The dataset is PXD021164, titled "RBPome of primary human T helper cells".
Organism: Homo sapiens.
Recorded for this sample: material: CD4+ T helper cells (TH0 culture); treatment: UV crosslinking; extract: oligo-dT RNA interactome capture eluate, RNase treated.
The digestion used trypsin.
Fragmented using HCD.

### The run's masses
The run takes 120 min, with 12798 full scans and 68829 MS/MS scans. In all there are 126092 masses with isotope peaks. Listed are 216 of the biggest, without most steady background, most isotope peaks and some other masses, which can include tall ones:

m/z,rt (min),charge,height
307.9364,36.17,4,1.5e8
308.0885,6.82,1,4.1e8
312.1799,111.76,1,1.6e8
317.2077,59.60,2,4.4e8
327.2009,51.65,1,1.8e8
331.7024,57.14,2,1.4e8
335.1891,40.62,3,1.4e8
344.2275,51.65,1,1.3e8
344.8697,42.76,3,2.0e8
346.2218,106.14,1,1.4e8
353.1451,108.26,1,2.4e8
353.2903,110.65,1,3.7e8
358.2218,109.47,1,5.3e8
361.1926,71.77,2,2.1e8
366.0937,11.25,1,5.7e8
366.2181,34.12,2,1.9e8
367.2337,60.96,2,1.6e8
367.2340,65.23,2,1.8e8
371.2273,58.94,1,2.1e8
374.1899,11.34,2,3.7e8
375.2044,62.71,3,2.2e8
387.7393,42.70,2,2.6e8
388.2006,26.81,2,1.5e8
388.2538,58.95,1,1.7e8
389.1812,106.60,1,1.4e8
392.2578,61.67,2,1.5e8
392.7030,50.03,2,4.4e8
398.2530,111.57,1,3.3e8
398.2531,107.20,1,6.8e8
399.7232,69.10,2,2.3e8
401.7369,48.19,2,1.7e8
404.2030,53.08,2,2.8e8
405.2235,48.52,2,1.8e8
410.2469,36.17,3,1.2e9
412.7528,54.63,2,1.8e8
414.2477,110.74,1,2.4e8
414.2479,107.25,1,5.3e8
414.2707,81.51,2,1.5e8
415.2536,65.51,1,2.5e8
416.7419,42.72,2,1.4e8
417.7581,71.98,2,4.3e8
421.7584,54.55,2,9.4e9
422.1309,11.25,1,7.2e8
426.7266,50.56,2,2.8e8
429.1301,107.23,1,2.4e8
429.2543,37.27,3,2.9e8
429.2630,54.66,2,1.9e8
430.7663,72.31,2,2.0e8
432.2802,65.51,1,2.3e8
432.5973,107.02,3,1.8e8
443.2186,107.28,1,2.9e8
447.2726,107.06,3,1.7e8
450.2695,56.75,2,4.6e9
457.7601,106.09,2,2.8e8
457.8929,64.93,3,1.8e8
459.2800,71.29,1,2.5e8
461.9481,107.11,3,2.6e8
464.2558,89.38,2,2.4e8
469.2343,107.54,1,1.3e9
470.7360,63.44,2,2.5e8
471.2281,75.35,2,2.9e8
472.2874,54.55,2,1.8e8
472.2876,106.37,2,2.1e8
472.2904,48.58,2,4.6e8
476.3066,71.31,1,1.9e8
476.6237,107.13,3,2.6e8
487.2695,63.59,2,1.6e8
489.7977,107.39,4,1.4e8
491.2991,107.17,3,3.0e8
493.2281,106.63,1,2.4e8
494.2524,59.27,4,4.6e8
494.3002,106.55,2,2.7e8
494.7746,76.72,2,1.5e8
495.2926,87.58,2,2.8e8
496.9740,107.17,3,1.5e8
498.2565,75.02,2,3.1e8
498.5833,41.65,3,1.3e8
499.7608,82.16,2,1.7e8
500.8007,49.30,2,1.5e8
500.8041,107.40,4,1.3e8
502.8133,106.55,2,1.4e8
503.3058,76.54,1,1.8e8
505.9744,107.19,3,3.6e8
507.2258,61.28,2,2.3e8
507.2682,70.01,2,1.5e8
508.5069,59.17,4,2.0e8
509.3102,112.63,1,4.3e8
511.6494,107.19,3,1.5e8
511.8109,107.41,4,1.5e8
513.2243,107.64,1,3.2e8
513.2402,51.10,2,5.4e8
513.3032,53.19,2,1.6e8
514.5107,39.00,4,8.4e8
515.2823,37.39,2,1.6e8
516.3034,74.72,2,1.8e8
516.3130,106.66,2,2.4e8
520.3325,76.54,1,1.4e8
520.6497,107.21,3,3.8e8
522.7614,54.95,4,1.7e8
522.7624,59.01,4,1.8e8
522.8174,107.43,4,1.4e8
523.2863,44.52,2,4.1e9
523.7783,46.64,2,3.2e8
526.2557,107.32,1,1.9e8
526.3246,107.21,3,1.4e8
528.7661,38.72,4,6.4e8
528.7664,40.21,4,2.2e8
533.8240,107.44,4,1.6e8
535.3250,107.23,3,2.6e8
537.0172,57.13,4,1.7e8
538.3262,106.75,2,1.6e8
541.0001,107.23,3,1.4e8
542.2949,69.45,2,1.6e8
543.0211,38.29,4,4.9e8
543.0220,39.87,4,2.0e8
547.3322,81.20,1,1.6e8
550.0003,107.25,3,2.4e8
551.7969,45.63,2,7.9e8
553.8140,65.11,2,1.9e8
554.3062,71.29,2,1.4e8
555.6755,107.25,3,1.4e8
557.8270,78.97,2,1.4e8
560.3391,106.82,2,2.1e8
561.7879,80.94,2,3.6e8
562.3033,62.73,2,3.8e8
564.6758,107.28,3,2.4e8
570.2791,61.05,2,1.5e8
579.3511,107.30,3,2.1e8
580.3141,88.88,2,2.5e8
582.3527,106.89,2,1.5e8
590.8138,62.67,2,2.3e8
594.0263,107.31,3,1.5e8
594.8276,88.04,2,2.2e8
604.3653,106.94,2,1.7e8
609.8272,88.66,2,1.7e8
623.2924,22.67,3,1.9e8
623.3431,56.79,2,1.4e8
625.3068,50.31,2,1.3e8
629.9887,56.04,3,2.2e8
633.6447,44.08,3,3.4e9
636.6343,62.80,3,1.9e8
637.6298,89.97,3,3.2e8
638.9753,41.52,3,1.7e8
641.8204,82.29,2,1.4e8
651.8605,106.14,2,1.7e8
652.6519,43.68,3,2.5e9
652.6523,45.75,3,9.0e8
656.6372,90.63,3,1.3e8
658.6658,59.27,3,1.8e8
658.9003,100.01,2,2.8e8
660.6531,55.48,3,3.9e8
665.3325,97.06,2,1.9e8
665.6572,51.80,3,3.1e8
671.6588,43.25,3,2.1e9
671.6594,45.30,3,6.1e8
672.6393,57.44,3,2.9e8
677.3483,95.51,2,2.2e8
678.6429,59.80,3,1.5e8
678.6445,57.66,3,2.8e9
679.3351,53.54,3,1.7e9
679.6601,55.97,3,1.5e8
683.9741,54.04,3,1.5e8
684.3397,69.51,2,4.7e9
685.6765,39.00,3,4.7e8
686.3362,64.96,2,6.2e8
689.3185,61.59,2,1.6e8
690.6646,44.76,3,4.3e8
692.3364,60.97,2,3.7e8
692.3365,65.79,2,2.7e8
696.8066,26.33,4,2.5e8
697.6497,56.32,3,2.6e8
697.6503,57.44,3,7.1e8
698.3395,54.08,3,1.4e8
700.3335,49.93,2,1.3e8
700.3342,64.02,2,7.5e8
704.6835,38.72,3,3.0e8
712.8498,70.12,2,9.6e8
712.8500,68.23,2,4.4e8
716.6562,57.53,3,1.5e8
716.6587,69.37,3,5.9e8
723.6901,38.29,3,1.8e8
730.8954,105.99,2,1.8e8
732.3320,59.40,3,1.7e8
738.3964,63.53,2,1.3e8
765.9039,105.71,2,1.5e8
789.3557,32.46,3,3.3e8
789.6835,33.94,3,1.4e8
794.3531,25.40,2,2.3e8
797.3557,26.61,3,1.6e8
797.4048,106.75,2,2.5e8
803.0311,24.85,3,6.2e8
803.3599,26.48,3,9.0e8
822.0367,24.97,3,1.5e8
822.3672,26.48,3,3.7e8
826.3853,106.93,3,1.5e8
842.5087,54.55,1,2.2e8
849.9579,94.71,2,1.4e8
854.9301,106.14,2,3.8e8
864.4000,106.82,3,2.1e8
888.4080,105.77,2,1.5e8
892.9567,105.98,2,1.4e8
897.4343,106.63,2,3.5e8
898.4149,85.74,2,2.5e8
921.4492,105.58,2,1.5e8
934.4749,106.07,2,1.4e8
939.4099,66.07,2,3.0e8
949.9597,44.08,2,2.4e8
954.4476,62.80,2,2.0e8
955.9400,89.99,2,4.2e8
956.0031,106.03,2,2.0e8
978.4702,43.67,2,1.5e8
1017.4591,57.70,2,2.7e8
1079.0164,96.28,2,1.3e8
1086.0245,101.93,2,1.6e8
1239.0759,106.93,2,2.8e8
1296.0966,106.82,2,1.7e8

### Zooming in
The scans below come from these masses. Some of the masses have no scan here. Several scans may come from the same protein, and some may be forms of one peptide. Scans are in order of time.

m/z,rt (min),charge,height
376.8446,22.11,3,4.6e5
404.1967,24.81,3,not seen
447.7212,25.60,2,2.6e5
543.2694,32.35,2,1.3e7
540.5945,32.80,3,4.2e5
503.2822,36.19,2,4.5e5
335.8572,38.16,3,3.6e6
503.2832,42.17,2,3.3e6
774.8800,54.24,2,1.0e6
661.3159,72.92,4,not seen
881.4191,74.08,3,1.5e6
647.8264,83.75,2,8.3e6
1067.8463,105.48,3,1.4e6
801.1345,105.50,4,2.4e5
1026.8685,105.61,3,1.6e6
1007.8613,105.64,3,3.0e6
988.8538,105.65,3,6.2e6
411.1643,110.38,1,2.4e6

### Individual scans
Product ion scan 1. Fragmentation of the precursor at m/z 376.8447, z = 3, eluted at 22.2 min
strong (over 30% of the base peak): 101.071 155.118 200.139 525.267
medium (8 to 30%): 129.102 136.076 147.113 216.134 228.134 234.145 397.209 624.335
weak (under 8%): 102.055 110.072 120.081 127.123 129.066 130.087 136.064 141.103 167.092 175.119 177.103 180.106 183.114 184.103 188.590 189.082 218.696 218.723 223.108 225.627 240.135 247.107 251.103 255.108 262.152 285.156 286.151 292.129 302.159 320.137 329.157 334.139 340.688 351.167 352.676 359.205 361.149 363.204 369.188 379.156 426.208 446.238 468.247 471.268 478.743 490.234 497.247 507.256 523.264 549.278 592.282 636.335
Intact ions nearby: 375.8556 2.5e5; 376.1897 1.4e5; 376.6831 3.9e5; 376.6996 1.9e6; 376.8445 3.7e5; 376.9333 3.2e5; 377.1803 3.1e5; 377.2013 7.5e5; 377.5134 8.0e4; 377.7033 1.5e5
Best hit: D[+57.0215]RPPC[+57.0215]SPSR (confidence 30%) or [+57.0215]-DRPPC[+57.0215]SPSR (confidence 5%)
Fragment assignments (top candidate):
y1	175.119
y3++	180.106
y2	262.152
b2	329.157
y3	359.205
b3	426.208
y4	446.238
y8++	478.743
b4	523.264

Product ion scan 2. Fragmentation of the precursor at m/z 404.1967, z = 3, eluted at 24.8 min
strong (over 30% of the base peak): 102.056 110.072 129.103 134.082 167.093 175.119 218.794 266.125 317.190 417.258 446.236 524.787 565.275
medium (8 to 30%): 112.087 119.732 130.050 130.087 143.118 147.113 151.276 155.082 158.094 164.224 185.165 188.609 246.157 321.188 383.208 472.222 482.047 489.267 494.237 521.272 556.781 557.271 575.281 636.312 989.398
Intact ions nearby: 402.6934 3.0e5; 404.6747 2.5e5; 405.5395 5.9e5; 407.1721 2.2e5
Best hit: [+57.0215]-AHVEAAEEAAR (confidence 35%) or AH[+57.0215]VEAAEEAAR (confidence 35%)
Fragment assignments (top candidate):
E immonium	102.056
H immonium	110.072
R-NH3 immonium	112.087
y1-NH3	158.094
y1	175.119
y2	246.157
b2	266.125
y3	317.190
y4	446.236
b4	494.237
y5-H2O	557.271
b5	565.275
y5	575.281
b6	636.312

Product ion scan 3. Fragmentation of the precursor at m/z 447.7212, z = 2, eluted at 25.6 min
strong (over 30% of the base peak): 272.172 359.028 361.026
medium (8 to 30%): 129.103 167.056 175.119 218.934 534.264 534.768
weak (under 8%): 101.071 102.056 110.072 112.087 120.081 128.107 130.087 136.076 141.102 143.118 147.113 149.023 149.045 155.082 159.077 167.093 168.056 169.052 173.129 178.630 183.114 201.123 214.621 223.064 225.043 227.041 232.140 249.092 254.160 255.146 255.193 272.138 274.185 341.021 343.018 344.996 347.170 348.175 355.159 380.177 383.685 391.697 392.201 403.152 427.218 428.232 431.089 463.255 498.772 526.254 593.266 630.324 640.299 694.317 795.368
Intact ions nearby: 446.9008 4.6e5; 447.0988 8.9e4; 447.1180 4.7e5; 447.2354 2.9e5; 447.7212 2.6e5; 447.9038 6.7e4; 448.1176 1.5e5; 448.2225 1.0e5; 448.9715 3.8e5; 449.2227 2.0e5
Best hit: VTTM[+15.9949]VDGR (confidence 90%)
Fragment assignments:
R-NH3 immonium	112.087
a2	173.129
y1	175.119
b2-H2O	183.114
b2	201.123
y2	232.140
y3	347.170
y4-H2O	428.232
y5	593.266
y6-CH4SO	630.324
y6	694.317
y7	795.368

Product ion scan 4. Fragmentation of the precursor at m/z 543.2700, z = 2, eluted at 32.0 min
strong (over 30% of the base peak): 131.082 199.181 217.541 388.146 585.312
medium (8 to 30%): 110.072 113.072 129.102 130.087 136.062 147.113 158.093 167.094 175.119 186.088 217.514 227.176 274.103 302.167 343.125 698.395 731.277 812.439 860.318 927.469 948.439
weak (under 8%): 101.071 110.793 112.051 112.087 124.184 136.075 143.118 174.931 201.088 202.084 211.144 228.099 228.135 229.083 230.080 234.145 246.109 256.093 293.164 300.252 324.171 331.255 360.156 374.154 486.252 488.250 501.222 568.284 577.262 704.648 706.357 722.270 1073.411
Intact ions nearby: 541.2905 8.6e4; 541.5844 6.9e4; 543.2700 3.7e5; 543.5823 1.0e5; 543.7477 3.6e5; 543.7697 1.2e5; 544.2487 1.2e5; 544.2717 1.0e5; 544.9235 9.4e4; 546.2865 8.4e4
Best hit: [+57.0215]-TDNLPNQAR (confidence 80%) or TD[+57.0215]NLPNQAR (confidence 5%)
Fragment assignments (top candidate):
Q immonium	101.071
R-NH3 immonium	112.087
a1	131.082
y1-NH3	158.093
y1	175.119
LP internal	211.144
NL internal	228.135
a2	246.109
b2-H2O	256.093
b2	274.103
y5++	293.164
a3	360.156
b3	388.146
y4	488.250
b4	501.222
y5-NH3	568.284
y5	585.312
y6	698.395
y7	812.439
y8	927.469

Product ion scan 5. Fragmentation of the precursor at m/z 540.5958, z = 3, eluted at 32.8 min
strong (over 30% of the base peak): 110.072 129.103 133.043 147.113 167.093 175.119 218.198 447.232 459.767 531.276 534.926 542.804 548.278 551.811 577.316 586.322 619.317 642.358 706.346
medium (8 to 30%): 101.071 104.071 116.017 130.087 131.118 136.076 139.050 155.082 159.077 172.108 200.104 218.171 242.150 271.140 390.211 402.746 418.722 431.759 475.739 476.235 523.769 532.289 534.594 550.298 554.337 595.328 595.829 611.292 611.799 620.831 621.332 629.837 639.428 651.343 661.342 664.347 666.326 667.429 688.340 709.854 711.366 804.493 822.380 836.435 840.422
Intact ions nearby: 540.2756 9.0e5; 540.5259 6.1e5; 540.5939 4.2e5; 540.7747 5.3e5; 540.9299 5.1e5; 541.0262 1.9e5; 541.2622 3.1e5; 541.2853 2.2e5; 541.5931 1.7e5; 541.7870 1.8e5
Best hit: QAAQC[+57.0215]PQH[+57.0215]PGEALR (confidence 75%)
Fragment assignments:
a1	101.071
H immonium	110.072
C(cam) immonium	133.043
a2	172.108
y1	175.119
b2	200.104
b3	271.140
y7++	418.722
y9++	531.276
precursor-H2O+++	534.594
precursor-H2O+++ isotope	534.926
y10++	611.292
y10++ isotope	611.799
y6	642.358
y7	836.435

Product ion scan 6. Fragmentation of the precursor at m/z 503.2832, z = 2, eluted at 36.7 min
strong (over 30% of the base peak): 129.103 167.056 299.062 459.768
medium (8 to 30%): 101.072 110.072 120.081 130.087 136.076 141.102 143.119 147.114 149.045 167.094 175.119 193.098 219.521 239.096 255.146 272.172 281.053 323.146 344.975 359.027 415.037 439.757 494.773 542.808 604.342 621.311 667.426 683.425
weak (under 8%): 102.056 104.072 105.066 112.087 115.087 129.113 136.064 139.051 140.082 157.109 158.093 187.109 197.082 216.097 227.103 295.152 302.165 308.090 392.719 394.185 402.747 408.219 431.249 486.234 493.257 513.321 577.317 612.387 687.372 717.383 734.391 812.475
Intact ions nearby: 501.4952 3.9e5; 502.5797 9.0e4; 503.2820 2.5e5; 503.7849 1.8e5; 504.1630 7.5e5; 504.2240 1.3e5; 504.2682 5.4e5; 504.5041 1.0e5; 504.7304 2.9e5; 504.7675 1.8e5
Best hit: H[+57.0215]QAVQLPR (confidence 55%) or [+57.0215]-HQAVQLPR (confidence 15%)
Fragment assignments (top candidate):
Q immonium	101.072
H immonium	110.072
R-NH3 immonium	112.087
R immonium	129.113
y1-H2O	157.109
y1-NH3	158.093
a1	167.094
y1	175.119
y2-NH3	255.146
y2	272.172
a2	295.152
b2	323.146
b3	394.185
b4	493.257
precursor-NH3++	494.773
y4	513.321
y5	612.387
b5	621.311
y6	683.425
b6	734.391

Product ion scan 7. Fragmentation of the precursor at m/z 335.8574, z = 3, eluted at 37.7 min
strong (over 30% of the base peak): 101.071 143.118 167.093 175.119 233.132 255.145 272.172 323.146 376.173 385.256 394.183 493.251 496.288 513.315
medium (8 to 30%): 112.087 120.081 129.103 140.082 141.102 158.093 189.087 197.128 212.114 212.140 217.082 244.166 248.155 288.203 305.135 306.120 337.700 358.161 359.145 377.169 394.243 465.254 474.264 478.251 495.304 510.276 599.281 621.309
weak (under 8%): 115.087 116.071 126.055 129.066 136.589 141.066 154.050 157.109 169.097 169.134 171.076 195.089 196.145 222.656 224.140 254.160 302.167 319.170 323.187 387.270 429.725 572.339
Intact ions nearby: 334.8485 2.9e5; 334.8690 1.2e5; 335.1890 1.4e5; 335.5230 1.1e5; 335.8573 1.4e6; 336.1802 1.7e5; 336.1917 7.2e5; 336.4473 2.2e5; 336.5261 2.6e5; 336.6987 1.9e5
Best hit: [+57.0215]-HQAVQLPR (confidence 55%) or H[+57.0215]QAVQLPR (confidence 35%)
Fragment assignments (top candidate):
Q immonium	101.071
R-NH3 immonium	112.087
y2++	136.589
y1-H2O	157.109
y1-NH3	158.093
a1	167.093
y1	175.119
b1	195.089
y2-H2O	254.160
y2-NH3	255.145
y2	272.172
b2-H2O	305.135
b2-NH3	306.120
b2	323.146
b3-H2O	376.173
y3	385.256
b3	394.183
a4	465.254
b4	493.251
y4-H2O	495.304
y4-NH3	496.288
y4	513.315
b5	621.309

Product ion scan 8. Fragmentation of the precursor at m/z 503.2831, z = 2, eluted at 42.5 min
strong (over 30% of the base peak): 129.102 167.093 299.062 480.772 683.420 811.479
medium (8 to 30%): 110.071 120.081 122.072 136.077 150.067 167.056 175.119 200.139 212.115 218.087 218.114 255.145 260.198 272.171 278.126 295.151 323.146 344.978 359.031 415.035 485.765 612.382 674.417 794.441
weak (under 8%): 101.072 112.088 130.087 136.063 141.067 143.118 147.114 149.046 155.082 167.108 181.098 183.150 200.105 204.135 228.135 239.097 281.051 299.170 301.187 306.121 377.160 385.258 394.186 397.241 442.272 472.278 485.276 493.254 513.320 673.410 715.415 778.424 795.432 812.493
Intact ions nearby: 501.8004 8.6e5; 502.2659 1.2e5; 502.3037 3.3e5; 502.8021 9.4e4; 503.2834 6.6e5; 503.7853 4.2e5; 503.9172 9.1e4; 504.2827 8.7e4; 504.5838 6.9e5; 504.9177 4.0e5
Best hit: H[+57.0215]QAVQLPR (confidence 60%) or [+57.0215]-HQAVQLPR (confidence 30%)
Fragment assignments (top candidate):
Q immonium	101.072
H immonium	110.071
R-NH3 immonium	112.088
a1	167.093
y1	175.119
QA internal	200.105
VQ-CO internal	200.139
VQ internal	228.135
y2-NH3	255.145
y2	272.171
a2	295.151
QAV internal	299.170
b2-NH3	306.121
b2	323.146
b3-NH3	377.160
y3	385.258
b3	394.186
b4	493.254
y4	513.320
y5	612.382
y6	683.420
y7-NH3	794.441
y7	811.479

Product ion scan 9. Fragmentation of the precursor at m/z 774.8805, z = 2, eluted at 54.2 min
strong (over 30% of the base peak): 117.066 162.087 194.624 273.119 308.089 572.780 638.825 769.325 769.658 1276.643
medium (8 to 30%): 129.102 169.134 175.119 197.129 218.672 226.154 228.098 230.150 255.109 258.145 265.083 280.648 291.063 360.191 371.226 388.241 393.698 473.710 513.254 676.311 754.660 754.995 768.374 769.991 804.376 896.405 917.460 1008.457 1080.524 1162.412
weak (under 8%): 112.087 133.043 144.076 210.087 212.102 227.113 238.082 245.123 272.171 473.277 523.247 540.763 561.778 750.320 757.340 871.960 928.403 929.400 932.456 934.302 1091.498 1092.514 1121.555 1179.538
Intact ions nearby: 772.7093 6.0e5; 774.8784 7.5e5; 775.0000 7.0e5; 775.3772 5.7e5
Best hit: [+57.0215]-SQPVYIQYSNHR (confidence 60%)
Fragment assignments:
R-NH3 immonium	112.087
a1	117.066
y1	175.119
a2	245.123
b2-H2O	255.109
b2	273.119
PVY internal	360.191
PVYI internal	473.277
y4	513.254
y8++	540.763
y10++	638.825
y5	676.311
y6	804.376
y7	917.460
y8	1080.524
y10	1276.643

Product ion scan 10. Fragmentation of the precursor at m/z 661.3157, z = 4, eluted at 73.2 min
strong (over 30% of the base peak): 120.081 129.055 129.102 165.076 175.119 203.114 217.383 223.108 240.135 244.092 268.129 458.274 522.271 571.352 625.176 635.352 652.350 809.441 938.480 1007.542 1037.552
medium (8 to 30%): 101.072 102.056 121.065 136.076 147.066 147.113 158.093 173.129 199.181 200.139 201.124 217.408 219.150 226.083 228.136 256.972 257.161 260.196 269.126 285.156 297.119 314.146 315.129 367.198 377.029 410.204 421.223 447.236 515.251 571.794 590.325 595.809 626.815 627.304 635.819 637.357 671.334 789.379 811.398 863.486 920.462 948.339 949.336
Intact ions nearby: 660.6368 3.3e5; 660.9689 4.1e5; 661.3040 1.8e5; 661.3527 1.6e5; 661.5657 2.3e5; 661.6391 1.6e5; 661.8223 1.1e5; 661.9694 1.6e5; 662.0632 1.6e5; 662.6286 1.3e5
Best hit: ENALVQM[+15.9949]ADANQAQLAM[+15.9949]NHLSGQR (confidence 90%)
Fragment assignments:
Q immonium	101.072
a1	102.056
y1-NH3	158.093
y1	175.119
b2-H2O	226.083
b2	244.092
b3-H2O	297.119
b3	315.129
b4-H2O	410.204
y4	447.236
y9++	515.251
y10++	571.794
y11-H2O++	626.815
y11-NH3++	627.304
y11++	635.819
y12++	671.334

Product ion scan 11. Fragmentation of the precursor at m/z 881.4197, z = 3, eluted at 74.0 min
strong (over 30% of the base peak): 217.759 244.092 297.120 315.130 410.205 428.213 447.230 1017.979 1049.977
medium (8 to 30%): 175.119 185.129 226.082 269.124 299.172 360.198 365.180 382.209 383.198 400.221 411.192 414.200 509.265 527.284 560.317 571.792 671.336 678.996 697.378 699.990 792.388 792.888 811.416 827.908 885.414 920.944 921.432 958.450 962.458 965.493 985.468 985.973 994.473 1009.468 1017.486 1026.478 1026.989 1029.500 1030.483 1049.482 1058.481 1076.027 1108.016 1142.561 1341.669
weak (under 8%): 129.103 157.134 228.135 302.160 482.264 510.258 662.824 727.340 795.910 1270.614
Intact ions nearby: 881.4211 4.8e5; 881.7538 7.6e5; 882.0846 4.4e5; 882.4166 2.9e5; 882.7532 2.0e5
Same neutral mass as scan 10, in a different charge state. The peaks in common include scan 10's b2, b3, y1, y4, y10++ and y12++.
Best hit: ENALVQM[+15.9949]ADANQAQLAM[+15.9949]NHLSGQR (confidence 99%)
Fragment assignments:
AL-CO internal	157.134
y1	175.119
AL internal	185.129
b2-H2O	226.082
VQ internal	228.135
b2	244.092
b3-H2O	297.120
NAL internal	299.172
b3	315.130
y3	360.198
a4	400.221
b4-H2O	410.205
b4-NH3	411.192
b4	428.213
y4	447.230
b5-H2O	509.265
b5-NH3	510.258
b5	527.284
y5	560.317
y10++	571.792
y12-NH3++	662.824
y12++	671.336
y6	697.378
y14++	792.388
y14++ isotope	792.888
y15-CH4SO++	795.910
y7	811.416
y15++	827.908
y16++	885.414
y17++	920.944
y8	958.450
y18-CH4SO++	962.458
y9-CH4SO	965.493
y18-H2O++	985.468
y18++	994.473
y9	1029.500
y19-H2O++	1049.482
y19-NH3++	1049.977
y19++	1058.481
y20-CH4SO++	1076.027
y20++	1108.016
y10	1142.561
y11	1270.614
y12	1341.669

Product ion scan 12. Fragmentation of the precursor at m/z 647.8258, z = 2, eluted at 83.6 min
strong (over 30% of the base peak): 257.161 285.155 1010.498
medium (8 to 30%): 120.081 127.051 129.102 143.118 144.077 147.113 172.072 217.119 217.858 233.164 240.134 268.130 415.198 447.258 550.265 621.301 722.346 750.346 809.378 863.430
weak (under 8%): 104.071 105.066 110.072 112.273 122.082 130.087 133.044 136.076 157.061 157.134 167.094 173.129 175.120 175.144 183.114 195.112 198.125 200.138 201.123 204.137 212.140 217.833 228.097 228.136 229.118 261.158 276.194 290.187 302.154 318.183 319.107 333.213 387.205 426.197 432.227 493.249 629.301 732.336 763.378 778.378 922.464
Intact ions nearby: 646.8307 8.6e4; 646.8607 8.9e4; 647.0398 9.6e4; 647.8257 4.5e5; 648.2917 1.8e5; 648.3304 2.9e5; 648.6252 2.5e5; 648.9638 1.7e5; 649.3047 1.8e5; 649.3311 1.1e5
Best hit: [+57.0215]-NLFIEAGC[+57.0215]SVK (confidence 80%)
Fragment assignments:
F immonium	120.081
y1-H2O	129.102
y1-NH3	130.087
C(cam) immonium	133.044
a1	144.077
y1	147.113
b1	172.072
LF-CO internal	233.164
a2	257.161
LF internal	261.158
b2-NH3	268.130
b2	285.155
y3	333.213
b3-NH3	415.198
b3	432.227
y4	493.249
y5	550.265
y6	621.301
y7-H2O	732.336
y7	750.346
y8	863.430
y9	1010.498

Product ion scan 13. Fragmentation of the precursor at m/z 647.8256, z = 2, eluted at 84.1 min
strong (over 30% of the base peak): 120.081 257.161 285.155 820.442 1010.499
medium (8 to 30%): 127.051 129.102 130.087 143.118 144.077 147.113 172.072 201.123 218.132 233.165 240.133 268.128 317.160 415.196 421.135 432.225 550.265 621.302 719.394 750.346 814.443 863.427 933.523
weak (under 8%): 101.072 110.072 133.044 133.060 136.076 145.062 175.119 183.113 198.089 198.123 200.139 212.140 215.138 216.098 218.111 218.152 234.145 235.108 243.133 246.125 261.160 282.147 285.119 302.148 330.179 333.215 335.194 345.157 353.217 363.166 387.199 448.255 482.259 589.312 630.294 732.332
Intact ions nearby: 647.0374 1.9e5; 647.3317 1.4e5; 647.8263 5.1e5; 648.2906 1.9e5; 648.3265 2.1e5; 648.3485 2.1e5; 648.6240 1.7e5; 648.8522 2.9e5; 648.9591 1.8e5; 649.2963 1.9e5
Best hit: [+57.0215]-NLFIEAGC[+57.0215]SVK (confidence 70%)
Fragment assignments:
F immonium	120.081
y1-H2O	129.102
y1-NH3	130.087
C(cam) immonium	133.044
a1	144.077
y1	147.113
b1	172.072
IE-CO internal	215.138
LF-CO internal	233.165
IE internal	243.133
a2	257.161
LF internal	261.160
b2-NH3	268.128
b2	285.155
y6-H2O++	302.148
y3	333.215
b3-NH3	415.196
b3	432.225
y5	550.265
y6	621.302
y7-H2O	732.332
y7	750.346
y8	863.427
y9	1010.499

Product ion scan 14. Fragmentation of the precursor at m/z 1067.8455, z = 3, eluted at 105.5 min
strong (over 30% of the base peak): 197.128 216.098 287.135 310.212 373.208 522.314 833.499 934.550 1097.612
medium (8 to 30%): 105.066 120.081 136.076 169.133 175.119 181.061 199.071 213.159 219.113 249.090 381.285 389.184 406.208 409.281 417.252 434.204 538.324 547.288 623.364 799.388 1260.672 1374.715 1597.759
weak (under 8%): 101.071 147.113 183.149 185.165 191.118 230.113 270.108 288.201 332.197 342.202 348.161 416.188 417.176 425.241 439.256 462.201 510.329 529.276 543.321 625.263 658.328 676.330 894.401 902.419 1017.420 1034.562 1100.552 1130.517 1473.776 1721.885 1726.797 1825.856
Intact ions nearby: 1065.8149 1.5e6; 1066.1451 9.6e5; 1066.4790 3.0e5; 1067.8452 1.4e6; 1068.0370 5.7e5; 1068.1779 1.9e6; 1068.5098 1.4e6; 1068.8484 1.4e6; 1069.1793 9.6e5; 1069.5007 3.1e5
Best hit: SQAFLEM[+15.9949]ASEEAAVTM[+15.9949]VNYYTPITPHLR (confidence 99%)
Fragment assignments:
Q immonium	101.071
F immonium	120.081
Y immonium	136.076
y1	175.119
AF-CO internal	191.118
b2-NH3	199.071
b2	216.098
AF internal	219.113
TM[+15.9949] internal	249.090
b3-NH3	270.108
b3	287.135
y2	288.201
AFL internal	332.197
VTM[+15.9949] internal	348.161
a4	406.208
b4-H2O	416.188
b4-NH3	417.176
y7++	417.252
b4	434.204
TM[+15.9949]VN internal	462.201
y4	522.314
b5-H2O	529.276
b5	547.288
y5	623.364
b6	676.330
y7	833.499
b8	894.401
y8	934.550
y9	1097.612
y10	1260.672
y11	1374.715
y12	1473.776

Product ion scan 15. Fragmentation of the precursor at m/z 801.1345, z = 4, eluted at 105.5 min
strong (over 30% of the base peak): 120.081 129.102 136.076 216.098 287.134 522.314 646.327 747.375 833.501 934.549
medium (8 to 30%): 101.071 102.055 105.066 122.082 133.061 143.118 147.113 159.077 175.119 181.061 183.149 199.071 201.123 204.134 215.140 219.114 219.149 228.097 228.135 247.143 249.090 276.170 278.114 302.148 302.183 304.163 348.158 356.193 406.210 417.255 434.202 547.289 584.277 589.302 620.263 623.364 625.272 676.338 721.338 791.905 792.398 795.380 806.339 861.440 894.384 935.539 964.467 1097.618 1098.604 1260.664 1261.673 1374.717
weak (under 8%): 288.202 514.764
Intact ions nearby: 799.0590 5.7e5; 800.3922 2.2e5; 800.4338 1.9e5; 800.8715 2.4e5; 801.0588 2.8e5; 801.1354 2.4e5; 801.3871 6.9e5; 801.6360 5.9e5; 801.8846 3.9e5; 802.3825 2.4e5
The same neutral mass as scan 14, at another charge and at about the same time. Shared peaks include scan 14's y4, y5, y7, y7++, y8, y9, y10 and y11.
Best hit: SQAFLEM[+15.9949]ASEEAAVTM[+15.9949]VNYYTPITPHLR (confidence 99%)
Fragment assignments:
Q immonium	101.071
E immonium	102.055
F immonium	120.081
Y immonium	136.076
AS internal	159.077
y1	175.119
b2-NH3	199.071
VT internal	201.123
IT internal	215.140
b2	216.098
AF internal	219.114
TM[+15.9949] internal	249.090
NY internal	278.114
b3	287.134
y2	288.202
VTM[+15.9949] internal	348.158
a4	406.210
y7++	417.255
b4	434.202
y4	522.314
b5	547.289
y5	623.364
b6	676.338
b7-NH3	806.339
y7	833.501
y14++	861.440
y8	934.549
y9	1097.618
y10	1260.664
y10 isotope	1261.673
y11	1374.717

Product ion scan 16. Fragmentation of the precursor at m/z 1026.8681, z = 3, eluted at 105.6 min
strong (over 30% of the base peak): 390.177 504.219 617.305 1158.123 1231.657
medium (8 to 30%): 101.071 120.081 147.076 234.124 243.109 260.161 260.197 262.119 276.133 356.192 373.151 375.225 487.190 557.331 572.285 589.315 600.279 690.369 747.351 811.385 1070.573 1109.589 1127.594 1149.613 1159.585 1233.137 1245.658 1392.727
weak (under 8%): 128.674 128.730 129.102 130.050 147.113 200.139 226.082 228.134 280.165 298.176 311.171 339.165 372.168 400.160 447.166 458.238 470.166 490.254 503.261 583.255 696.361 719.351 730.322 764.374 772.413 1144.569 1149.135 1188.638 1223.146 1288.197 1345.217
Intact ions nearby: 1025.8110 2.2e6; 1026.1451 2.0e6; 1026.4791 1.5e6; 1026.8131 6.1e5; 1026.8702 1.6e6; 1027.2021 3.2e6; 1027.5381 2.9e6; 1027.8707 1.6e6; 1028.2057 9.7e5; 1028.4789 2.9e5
Best hit: NFQNIFPPSATLHLSNIPPSVTVDDLKN (confidence 90%)
Fragment assignments:
Q immonium	101.071
F immonium	120.081
NI-CO internal	200.139
NI internal	228.134
a2	234.124
QN internal	243.109
b2	262.119
FQ internal	276.133
QNI internal	356.192
b3-H2O	372.168
b3-NH3	373.151
b3	390.177
b4-NH3	487.190
FQNI internal	503.261
b4	504.219
a5	589.315
b5-NH3	600.279
b5	617.305
b6-NH3	747.351
b6	764.374
y21++	1109.589
y22-NH3++	1149.613
y22++	1158.123
b22++	1188.638
y23-NH3++	1223.146
y23++	1231.657
y24++	1288.197
y25++	1345.217

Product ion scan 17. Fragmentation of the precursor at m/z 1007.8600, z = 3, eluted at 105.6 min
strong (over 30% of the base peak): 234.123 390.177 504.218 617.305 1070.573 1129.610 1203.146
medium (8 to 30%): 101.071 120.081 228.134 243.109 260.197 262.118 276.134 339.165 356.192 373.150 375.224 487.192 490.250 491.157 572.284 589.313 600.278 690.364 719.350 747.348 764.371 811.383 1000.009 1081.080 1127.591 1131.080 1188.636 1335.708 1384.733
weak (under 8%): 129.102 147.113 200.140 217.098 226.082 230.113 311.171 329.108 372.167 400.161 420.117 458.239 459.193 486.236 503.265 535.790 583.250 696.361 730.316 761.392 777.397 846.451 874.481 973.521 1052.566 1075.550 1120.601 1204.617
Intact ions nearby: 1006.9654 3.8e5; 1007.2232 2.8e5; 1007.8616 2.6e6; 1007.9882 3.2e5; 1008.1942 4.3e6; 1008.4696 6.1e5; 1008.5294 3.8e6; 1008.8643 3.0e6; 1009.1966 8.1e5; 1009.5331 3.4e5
Relative to scan 16, this peptide measures about 57.02 Da lighter. Recurring here: that scan's b2, b3, b4, b5 and b6. Moved by the same mass, divided by the ion's charge: scan 16's y21++ to 1081.080 (y20++ here), y22++ to 1129.610 (y21++ here), y23++ to 1203.146 (y22++ here).
Best hit: NFQNIFPPSATLH[+57.0215]LSNIPPSVTVDDLK (confidence 70%)
Fragment assignments:
Q immonium	101.071
F immonium	120.081
y1-H2O	129.102
y1	147.113
NI-CO internal	200.140
NI internal	228.134
a2	234.123
QN internal	243.109
y2	260.197
b2	262.118
FQ internal	276.134
QNI internal	356.192
b3-H2O	372.167
b3-NH3	373.150
y3	375.224
b3	390.177
b4-NH3	487.192
y4	490.250
FQNI internal	503.265
b4	504.218
y10++	535.790
y5	589.313
b5-NH3	600.278
b5	617.305
y6	690.364
b6-NH3	747.348
b6	764.371
y15++	846.451
y9	973.521
y10-H2O	1052.566
y10	1070.573
y20++	1081.080
y21-H2O++	1120.601
y21++	1129.610
y22++	1203.146
y13	1384.733

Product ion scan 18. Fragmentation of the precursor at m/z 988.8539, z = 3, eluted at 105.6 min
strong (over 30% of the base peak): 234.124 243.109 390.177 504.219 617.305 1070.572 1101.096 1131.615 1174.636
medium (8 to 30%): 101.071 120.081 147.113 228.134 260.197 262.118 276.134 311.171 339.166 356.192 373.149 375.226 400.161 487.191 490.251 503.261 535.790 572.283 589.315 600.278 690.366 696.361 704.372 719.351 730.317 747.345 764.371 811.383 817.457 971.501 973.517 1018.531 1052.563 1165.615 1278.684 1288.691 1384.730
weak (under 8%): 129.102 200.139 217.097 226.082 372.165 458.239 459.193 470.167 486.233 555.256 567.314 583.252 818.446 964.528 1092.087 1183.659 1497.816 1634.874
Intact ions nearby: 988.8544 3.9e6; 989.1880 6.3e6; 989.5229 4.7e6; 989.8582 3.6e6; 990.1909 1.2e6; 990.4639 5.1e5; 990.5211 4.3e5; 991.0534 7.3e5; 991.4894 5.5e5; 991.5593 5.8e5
Against scan 16, this peptide measures about 114.04 Da lighter. The peaks in common include that scan's b2, b3, b4, b5 and b6. Shifted by that mass, divided by the ion's charge: scan 16's y21++ to 1052.563 (y20++ here), y22++ to 1101.096 (y21++ here), y23++ to 1174.636 (y22++ here).
Best hit: NFQNIFPPSATLHLSNIPPSVTVDDLK (confidence 99%)
Fragment assignments:
Q immonium	101.071
F immonium	120.081
y1-H2O	129.102
y1	147.113
NI-CO internal	200.139
NI internal	228.134
a2	234.124
QN internal	243.109
y2	260.197
b2	262.118
FQ internal	276.134
QNI internal	356.192
b3-H2O	372.165
b3-NH3	373.149
y3	375.226
b3	390.177
b4-NH3	487.191
y4	490.251
FQNI internal	503.261
b4	504.219
y10++	535.790
PPSATL internal	567.314
y5	589.315
b5-NH3	600.278
b5	617.305
y6	690.366
b6-NH3	747.345
b6	764.371
y9	973.517
y20++	1052.563
y10	1070.572
y21-H2O++	1092.087
y21++	1101.096
y22-H2O++	1165.615
y22++	1174.636
y11	1183.659
y13	1384.730
y14	1497.816
y15	1634.874

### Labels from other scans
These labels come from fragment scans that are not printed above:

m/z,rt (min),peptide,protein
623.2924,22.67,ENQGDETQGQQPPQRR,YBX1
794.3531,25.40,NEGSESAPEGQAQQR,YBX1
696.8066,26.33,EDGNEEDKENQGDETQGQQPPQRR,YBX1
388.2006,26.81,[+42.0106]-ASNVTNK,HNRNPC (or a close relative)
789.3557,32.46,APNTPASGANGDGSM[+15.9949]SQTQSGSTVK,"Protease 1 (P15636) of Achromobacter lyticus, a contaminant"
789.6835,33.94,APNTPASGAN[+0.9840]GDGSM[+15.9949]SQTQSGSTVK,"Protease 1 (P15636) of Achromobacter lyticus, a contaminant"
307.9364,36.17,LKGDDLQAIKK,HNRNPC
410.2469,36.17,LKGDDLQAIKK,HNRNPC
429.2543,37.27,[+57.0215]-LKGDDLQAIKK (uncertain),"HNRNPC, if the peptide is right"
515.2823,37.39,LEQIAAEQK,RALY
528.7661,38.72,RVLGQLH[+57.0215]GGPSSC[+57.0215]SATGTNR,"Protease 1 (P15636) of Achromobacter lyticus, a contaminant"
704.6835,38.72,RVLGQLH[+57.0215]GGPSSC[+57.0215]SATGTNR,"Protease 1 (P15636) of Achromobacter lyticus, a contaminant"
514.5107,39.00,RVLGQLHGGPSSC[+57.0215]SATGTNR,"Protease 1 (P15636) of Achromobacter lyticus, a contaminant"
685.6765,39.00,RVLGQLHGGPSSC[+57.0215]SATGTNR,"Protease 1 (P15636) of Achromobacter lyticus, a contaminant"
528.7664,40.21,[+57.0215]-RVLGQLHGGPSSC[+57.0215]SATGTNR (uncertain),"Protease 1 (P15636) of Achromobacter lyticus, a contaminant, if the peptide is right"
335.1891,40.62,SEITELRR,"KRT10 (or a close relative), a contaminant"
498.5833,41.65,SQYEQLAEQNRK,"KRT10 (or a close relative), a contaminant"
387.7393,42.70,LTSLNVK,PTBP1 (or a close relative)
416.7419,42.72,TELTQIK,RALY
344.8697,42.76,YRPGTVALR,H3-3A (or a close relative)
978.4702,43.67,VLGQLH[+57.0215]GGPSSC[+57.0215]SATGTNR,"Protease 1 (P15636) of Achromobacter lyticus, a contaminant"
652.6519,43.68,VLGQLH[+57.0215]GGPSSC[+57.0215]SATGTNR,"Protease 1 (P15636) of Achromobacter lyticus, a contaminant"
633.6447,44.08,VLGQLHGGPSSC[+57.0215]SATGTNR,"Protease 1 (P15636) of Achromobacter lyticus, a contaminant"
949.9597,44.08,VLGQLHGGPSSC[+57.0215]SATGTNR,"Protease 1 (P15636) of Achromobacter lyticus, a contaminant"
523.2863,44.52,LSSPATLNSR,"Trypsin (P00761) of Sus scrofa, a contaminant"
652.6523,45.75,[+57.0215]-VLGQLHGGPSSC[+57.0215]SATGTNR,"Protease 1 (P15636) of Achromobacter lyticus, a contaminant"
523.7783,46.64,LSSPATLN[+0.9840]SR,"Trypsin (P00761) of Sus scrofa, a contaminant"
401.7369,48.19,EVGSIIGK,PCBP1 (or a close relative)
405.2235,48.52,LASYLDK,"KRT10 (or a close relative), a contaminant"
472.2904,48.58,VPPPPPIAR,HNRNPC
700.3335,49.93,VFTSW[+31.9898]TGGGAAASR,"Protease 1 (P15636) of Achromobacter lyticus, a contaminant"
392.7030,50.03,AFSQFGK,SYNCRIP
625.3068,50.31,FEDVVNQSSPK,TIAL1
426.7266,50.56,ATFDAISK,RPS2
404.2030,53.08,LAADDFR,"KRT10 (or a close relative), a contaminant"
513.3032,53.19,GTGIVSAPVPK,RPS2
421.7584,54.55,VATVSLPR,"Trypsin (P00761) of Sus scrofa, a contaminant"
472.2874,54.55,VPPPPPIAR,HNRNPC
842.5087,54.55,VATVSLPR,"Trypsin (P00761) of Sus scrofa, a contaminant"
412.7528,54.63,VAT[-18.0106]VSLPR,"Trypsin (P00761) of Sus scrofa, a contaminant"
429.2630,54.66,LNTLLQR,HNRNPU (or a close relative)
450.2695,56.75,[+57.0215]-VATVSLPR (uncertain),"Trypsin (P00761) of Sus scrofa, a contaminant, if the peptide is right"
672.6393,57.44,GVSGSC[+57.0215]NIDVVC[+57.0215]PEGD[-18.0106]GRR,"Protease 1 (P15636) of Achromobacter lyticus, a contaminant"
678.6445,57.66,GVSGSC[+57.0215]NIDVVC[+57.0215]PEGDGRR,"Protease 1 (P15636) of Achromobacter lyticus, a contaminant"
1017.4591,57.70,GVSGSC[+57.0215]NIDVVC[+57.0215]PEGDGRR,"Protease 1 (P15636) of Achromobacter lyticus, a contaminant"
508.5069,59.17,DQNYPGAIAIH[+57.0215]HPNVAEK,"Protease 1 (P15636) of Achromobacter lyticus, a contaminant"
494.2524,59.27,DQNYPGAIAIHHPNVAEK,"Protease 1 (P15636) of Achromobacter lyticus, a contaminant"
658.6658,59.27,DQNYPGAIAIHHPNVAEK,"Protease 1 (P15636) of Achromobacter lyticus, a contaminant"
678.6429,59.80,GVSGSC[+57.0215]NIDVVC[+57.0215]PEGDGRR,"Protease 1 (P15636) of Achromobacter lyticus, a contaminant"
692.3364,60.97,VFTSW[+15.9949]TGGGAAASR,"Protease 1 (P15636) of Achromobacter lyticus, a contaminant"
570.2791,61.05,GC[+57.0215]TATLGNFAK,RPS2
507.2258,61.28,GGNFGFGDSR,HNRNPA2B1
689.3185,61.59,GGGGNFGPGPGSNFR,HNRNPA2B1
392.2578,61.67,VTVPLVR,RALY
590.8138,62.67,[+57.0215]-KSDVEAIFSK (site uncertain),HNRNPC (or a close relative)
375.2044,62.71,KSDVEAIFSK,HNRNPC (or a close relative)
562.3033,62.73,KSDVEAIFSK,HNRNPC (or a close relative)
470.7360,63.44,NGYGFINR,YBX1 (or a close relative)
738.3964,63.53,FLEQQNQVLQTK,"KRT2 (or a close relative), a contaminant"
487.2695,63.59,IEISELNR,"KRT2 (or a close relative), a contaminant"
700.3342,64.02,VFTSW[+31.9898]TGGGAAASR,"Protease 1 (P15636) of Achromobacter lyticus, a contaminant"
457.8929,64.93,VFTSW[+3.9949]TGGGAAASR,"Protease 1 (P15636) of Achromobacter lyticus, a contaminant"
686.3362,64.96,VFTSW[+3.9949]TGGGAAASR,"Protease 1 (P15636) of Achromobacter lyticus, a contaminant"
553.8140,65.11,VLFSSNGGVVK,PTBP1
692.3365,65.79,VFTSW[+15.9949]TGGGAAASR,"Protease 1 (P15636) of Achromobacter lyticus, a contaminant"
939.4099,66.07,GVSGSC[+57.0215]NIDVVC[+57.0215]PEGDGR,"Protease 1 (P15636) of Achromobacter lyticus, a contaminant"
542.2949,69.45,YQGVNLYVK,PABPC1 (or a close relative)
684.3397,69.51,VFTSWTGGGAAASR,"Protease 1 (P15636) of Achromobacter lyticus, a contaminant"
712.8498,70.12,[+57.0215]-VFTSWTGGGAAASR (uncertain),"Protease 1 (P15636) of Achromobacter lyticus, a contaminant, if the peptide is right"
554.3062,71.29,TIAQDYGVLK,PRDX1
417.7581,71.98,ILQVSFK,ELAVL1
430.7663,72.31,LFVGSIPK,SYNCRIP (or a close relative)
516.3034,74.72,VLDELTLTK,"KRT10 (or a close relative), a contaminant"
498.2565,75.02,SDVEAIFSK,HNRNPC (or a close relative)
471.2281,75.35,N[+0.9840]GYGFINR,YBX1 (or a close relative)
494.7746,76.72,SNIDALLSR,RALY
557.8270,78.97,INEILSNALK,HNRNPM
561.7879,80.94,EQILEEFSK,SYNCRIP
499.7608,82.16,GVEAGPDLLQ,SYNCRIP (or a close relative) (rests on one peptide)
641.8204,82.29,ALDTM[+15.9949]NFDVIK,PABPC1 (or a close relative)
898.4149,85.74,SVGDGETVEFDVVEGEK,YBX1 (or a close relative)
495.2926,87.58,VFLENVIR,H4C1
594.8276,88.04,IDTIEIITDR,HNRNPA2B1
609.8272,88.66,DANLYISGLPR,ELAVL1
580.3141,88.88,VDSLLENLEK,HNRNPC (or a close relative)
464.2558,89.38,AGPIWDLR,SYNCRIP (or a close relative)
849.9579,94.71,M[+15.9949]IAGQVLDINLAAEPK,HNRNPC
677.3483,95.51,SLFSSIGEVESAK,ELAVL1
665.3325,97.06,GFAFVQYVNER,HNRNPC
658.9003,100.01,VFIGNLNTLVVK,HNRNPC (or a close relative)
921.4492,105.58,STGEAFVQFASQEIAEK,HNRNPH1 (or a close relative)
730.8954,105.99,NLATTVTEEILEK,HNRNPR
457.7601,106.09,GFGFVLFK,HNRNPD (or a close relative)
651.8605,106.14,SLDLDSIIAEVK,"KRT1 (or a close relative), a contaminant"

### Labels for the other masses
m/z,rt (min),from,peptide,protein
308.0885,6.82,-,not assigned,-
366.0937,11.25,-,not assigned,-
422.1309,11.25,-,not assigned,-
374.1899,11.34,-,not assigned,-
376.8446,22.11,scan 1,D[+57.0215]RPPC[+57.0215]SPSR (only a guess),"PTBP3, if the peptide is right"
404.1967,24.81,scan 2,[+57.0215]-AHVEAAEEAAR (only a guess),"TRIM56, if the peptide is right"
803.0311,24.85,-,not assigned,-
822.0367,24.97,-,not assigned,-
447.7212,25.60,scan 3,VTTM[+15.9949]VDGR,TRIM56
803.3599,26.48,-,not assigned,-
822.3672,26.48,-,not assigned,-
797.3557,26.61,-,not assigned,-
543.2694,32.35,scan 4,[+57.0215]-TDNLPNQAR (site uncertain),PTBP3
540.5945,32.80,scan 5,QAAQC[+57.0215]PQH[+57.0215]PGEALR (uncertain),"TRIM56, if the peptide is right"
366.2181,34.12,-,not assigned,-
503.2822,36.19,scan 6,H[+57.0215]QAVQLPR (uncertain),"PTBP3, if the peptide is right"
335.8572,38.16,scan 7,[+57.0215]-HQAVQLPR (site uncertain),PTBP3
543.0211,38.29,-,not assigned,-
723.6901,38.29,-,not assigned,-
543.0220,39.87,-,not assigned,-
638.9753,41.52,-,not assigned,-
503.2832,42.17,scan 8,H[+57.0215]QAVQLPR (site uncertain),PTBP3
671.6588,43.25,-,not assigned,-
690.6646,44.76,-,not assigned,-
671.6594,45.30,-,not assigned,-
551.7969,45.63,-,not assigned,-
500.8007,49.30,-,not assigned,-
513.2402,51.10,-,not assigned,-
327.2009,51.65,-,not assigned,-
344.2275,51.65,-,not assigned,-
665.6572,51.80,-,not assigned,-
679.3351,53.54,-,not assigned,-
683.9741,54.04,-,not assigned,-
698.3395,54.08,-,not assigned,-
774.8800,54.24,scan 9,[+57.0215]-SQPVYIQYSNHR (uncertain),"PTBP3, if the peptide is right"
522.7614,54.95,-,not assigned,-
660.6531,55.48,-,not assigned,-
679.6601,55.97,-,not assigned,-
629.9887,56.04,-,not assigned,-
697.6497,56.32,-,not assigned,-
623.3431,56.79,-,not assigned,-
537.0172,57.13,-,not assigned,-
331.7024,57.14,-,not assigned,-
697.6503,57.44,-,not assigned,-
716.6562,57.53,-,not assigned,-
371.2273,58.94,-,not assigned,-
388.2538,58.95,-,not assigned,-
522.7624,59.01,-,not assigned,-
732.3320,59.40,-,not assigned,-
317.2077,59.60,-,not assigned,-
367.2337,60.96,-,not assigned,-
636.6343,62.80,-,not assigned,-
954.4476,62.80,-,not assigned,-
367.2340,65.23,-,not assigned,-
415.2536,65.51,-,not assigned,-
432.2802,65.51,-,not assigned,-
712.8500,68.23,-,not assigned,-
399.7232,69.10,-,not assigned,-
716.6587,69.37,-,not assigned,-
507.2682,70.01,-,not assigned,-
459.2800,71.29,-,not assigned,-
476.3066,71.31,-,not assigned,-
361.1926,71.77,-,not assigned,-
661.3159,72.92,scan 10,ENALVQM[+15.9949]ADANQAQLAM[+15.9949]NHLSGQR,PTBP3
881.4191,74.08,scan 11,ENALVQM[+15.9949]ADANQAQLAM[+15.9949]NHLSGQR,PTBP3
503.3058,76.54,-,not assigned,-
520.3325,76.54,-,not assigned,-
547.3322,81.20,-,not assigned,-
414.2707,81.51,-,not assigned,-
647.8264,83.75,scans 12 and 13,[+57.0215]-NLFIEAGC[+57.0215]SVK (uncertain),"PTBP3, if the peptide is right"
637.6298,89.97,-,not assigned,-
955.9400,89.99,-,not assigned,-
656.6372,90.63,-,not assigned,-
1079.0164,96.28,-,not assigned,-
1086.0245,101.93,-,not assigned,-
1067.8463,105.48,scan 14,SQAFLEM[+15.9949]ASEEAAVTM[+15.9949]VNYYTPITPHLR,PTBP3
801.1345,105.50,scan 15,SQAFLEM[+15.9949]ASEEAAVTM[+15.9949]VNYYTPITPHLR,PTBP3
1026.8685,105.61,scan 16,NFQNIFPPSATLHLSNIPPSVTVDDLKN,PTBP3
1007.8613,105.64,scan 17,NFQNIFPPSATLH[+57.0215]LSNIPPSVTVDDLK (uncertain),"PTBP3, if the peptide is right"
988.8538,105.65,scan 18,NFQNIFPPSATLHLSNIPPSVTVDDLK,PTBP3
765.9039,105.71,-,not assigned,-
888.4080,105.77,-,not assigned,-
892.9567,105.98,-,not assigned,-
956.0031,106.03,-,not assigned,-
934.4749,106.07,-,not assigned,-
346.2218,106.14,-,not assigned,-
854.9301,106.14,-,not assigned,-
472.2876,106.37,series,"probably an ethoxylated polymer, one of a series 44.026 Da apart in neutral mass",-
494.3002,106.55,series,"probably an ethoxylated polymer, one of a series 44.026 Da apart in neutral mass",-
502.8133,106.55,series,"probably an ethoxylated polymer, one of a series 44.026 Da apart in neutral mass",-
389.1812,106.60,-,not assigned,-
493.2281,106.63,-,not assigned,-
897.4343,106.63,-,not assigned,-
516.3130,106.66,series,"probably an ethoxylated polymer, one of a series 44.026 Da apart in neutral mass",-
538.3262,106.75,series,"probably an ethoxylated polymer, one of a series 44.026 Da apart in neutral mass",-
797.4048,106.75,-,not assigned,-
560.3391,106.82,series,"probably an ethoxylated polymer, one of a series 44.026 Da apart in neutral mass",-
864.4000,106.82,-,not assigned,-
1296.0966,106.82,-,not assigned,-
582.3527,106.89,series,"probably an ethoxylated polymer, one of a series 44.026 Da apart in neutral mass",-
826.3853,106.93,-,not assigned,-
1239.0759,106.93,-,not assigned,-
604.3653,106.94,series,"probably an ethoxylated polymer, one of a series 44.026 Da apart in neutral mass",-
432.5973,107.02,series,"probably an ethoxylated polymer, one of a series 44.026 Da apart in neutral mass",-
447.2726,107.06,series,"probably an ethoxylated polymer, one of a series 44.026 Da apart in neutral mass",-
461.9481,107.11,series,"probably an ethoxylated polymer, one of a series 44.026 Da apart in neutral mass",-
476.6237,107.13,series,"probably an ethoxylated polymer, one of a series 44.026 Da apart in neutral mass",-
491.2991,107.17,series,"probably an ethoxylated polymer, one of a series 44.026 Da apart in neutral mass",-
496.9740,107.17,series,"probably an ethoxylated polymer, one of a series 44.026 Da apart in neutral mass",-
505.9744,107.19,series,"probably an ethoxylated polymer, one of a series 44.026 Da apart in neutral mass",-
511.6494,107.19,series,"probably an ethoxylated polymer, one of a series 44.026 Da apart in neutral mass",-
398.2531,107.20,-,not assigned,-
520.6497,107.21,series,"probably an ethoxylated polymer, one of a series 44.026 Da apart in neutral mass",-
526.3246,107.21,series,"probably an ethoxylated polymer, one of a series 44.026 Da apart in neutral mass",-
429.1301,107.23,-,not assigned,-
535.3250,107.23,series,"probably an ethoxylated polymer, one of a series 44.026 Da apart in neutral mass",-
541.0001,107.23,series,"probably an ethoxylated polymer, one of a series 44.026 Da apart in neutral mass",-
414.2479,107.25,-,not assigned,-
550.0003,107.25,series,"probably an ethoxylated polymer, one of a series 44.026 Da apart in neutral mass",-
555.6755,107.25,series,"probably an ethoxylated polymer, one of a series 44.026 Da apart in neutral mass",-
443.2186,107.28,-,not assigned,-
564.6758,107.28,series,"probably an ethoxylated polymer, one of a series 44.026 Da apart in neutral mass",-
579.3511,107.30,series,"probably an ethoxylated polymer, one of a series 44.026 Da apart in neutral mass",-
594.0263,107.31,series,"probably an ethoxylated polymer, one of a series 44.026 Da apart in neutral mass",-
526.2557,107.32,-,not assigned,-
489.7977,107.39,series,"probably an ethoxylated polymer, one of a series 44.026 Da apart in neutral mass",-
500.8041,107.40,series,"probably an ethoxylated polymer, one of a series 44.026 Da apart in neutral mass",-
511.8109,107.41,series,"probably an ethoxylated polymer, one of a series 44.026 Da apart in neutral mass",-
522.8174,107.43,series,"probably an ethoxylated polymer, one of a series 44.026 Da apart in neutral mass",-
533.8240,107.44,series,"probably an ethoxylated polymer, one of a series 44.026 Da apart in neutral mass",-
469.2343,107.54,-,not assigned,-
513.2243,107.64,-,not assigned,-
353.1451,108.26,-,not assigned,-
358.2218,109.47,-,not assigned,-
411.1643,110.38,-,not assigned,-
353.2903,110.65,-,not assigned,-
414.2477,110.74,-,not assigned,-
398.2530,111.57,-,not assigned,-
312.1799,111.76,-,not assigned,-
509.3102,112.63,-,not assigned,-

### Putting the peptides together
- Scans 4, 7, 8, 10, 11, 14, 15, 16 and 18: 6 peptides of Polypyrimidine tract-binding protein 3 (PTBP3, O95758). These scans cover residues 95-122, 138-146, 396-419, 432-439 and 466-493 of its 552 residues. Scans 1, 6, 9, 12, 13 and 17 may belong here too.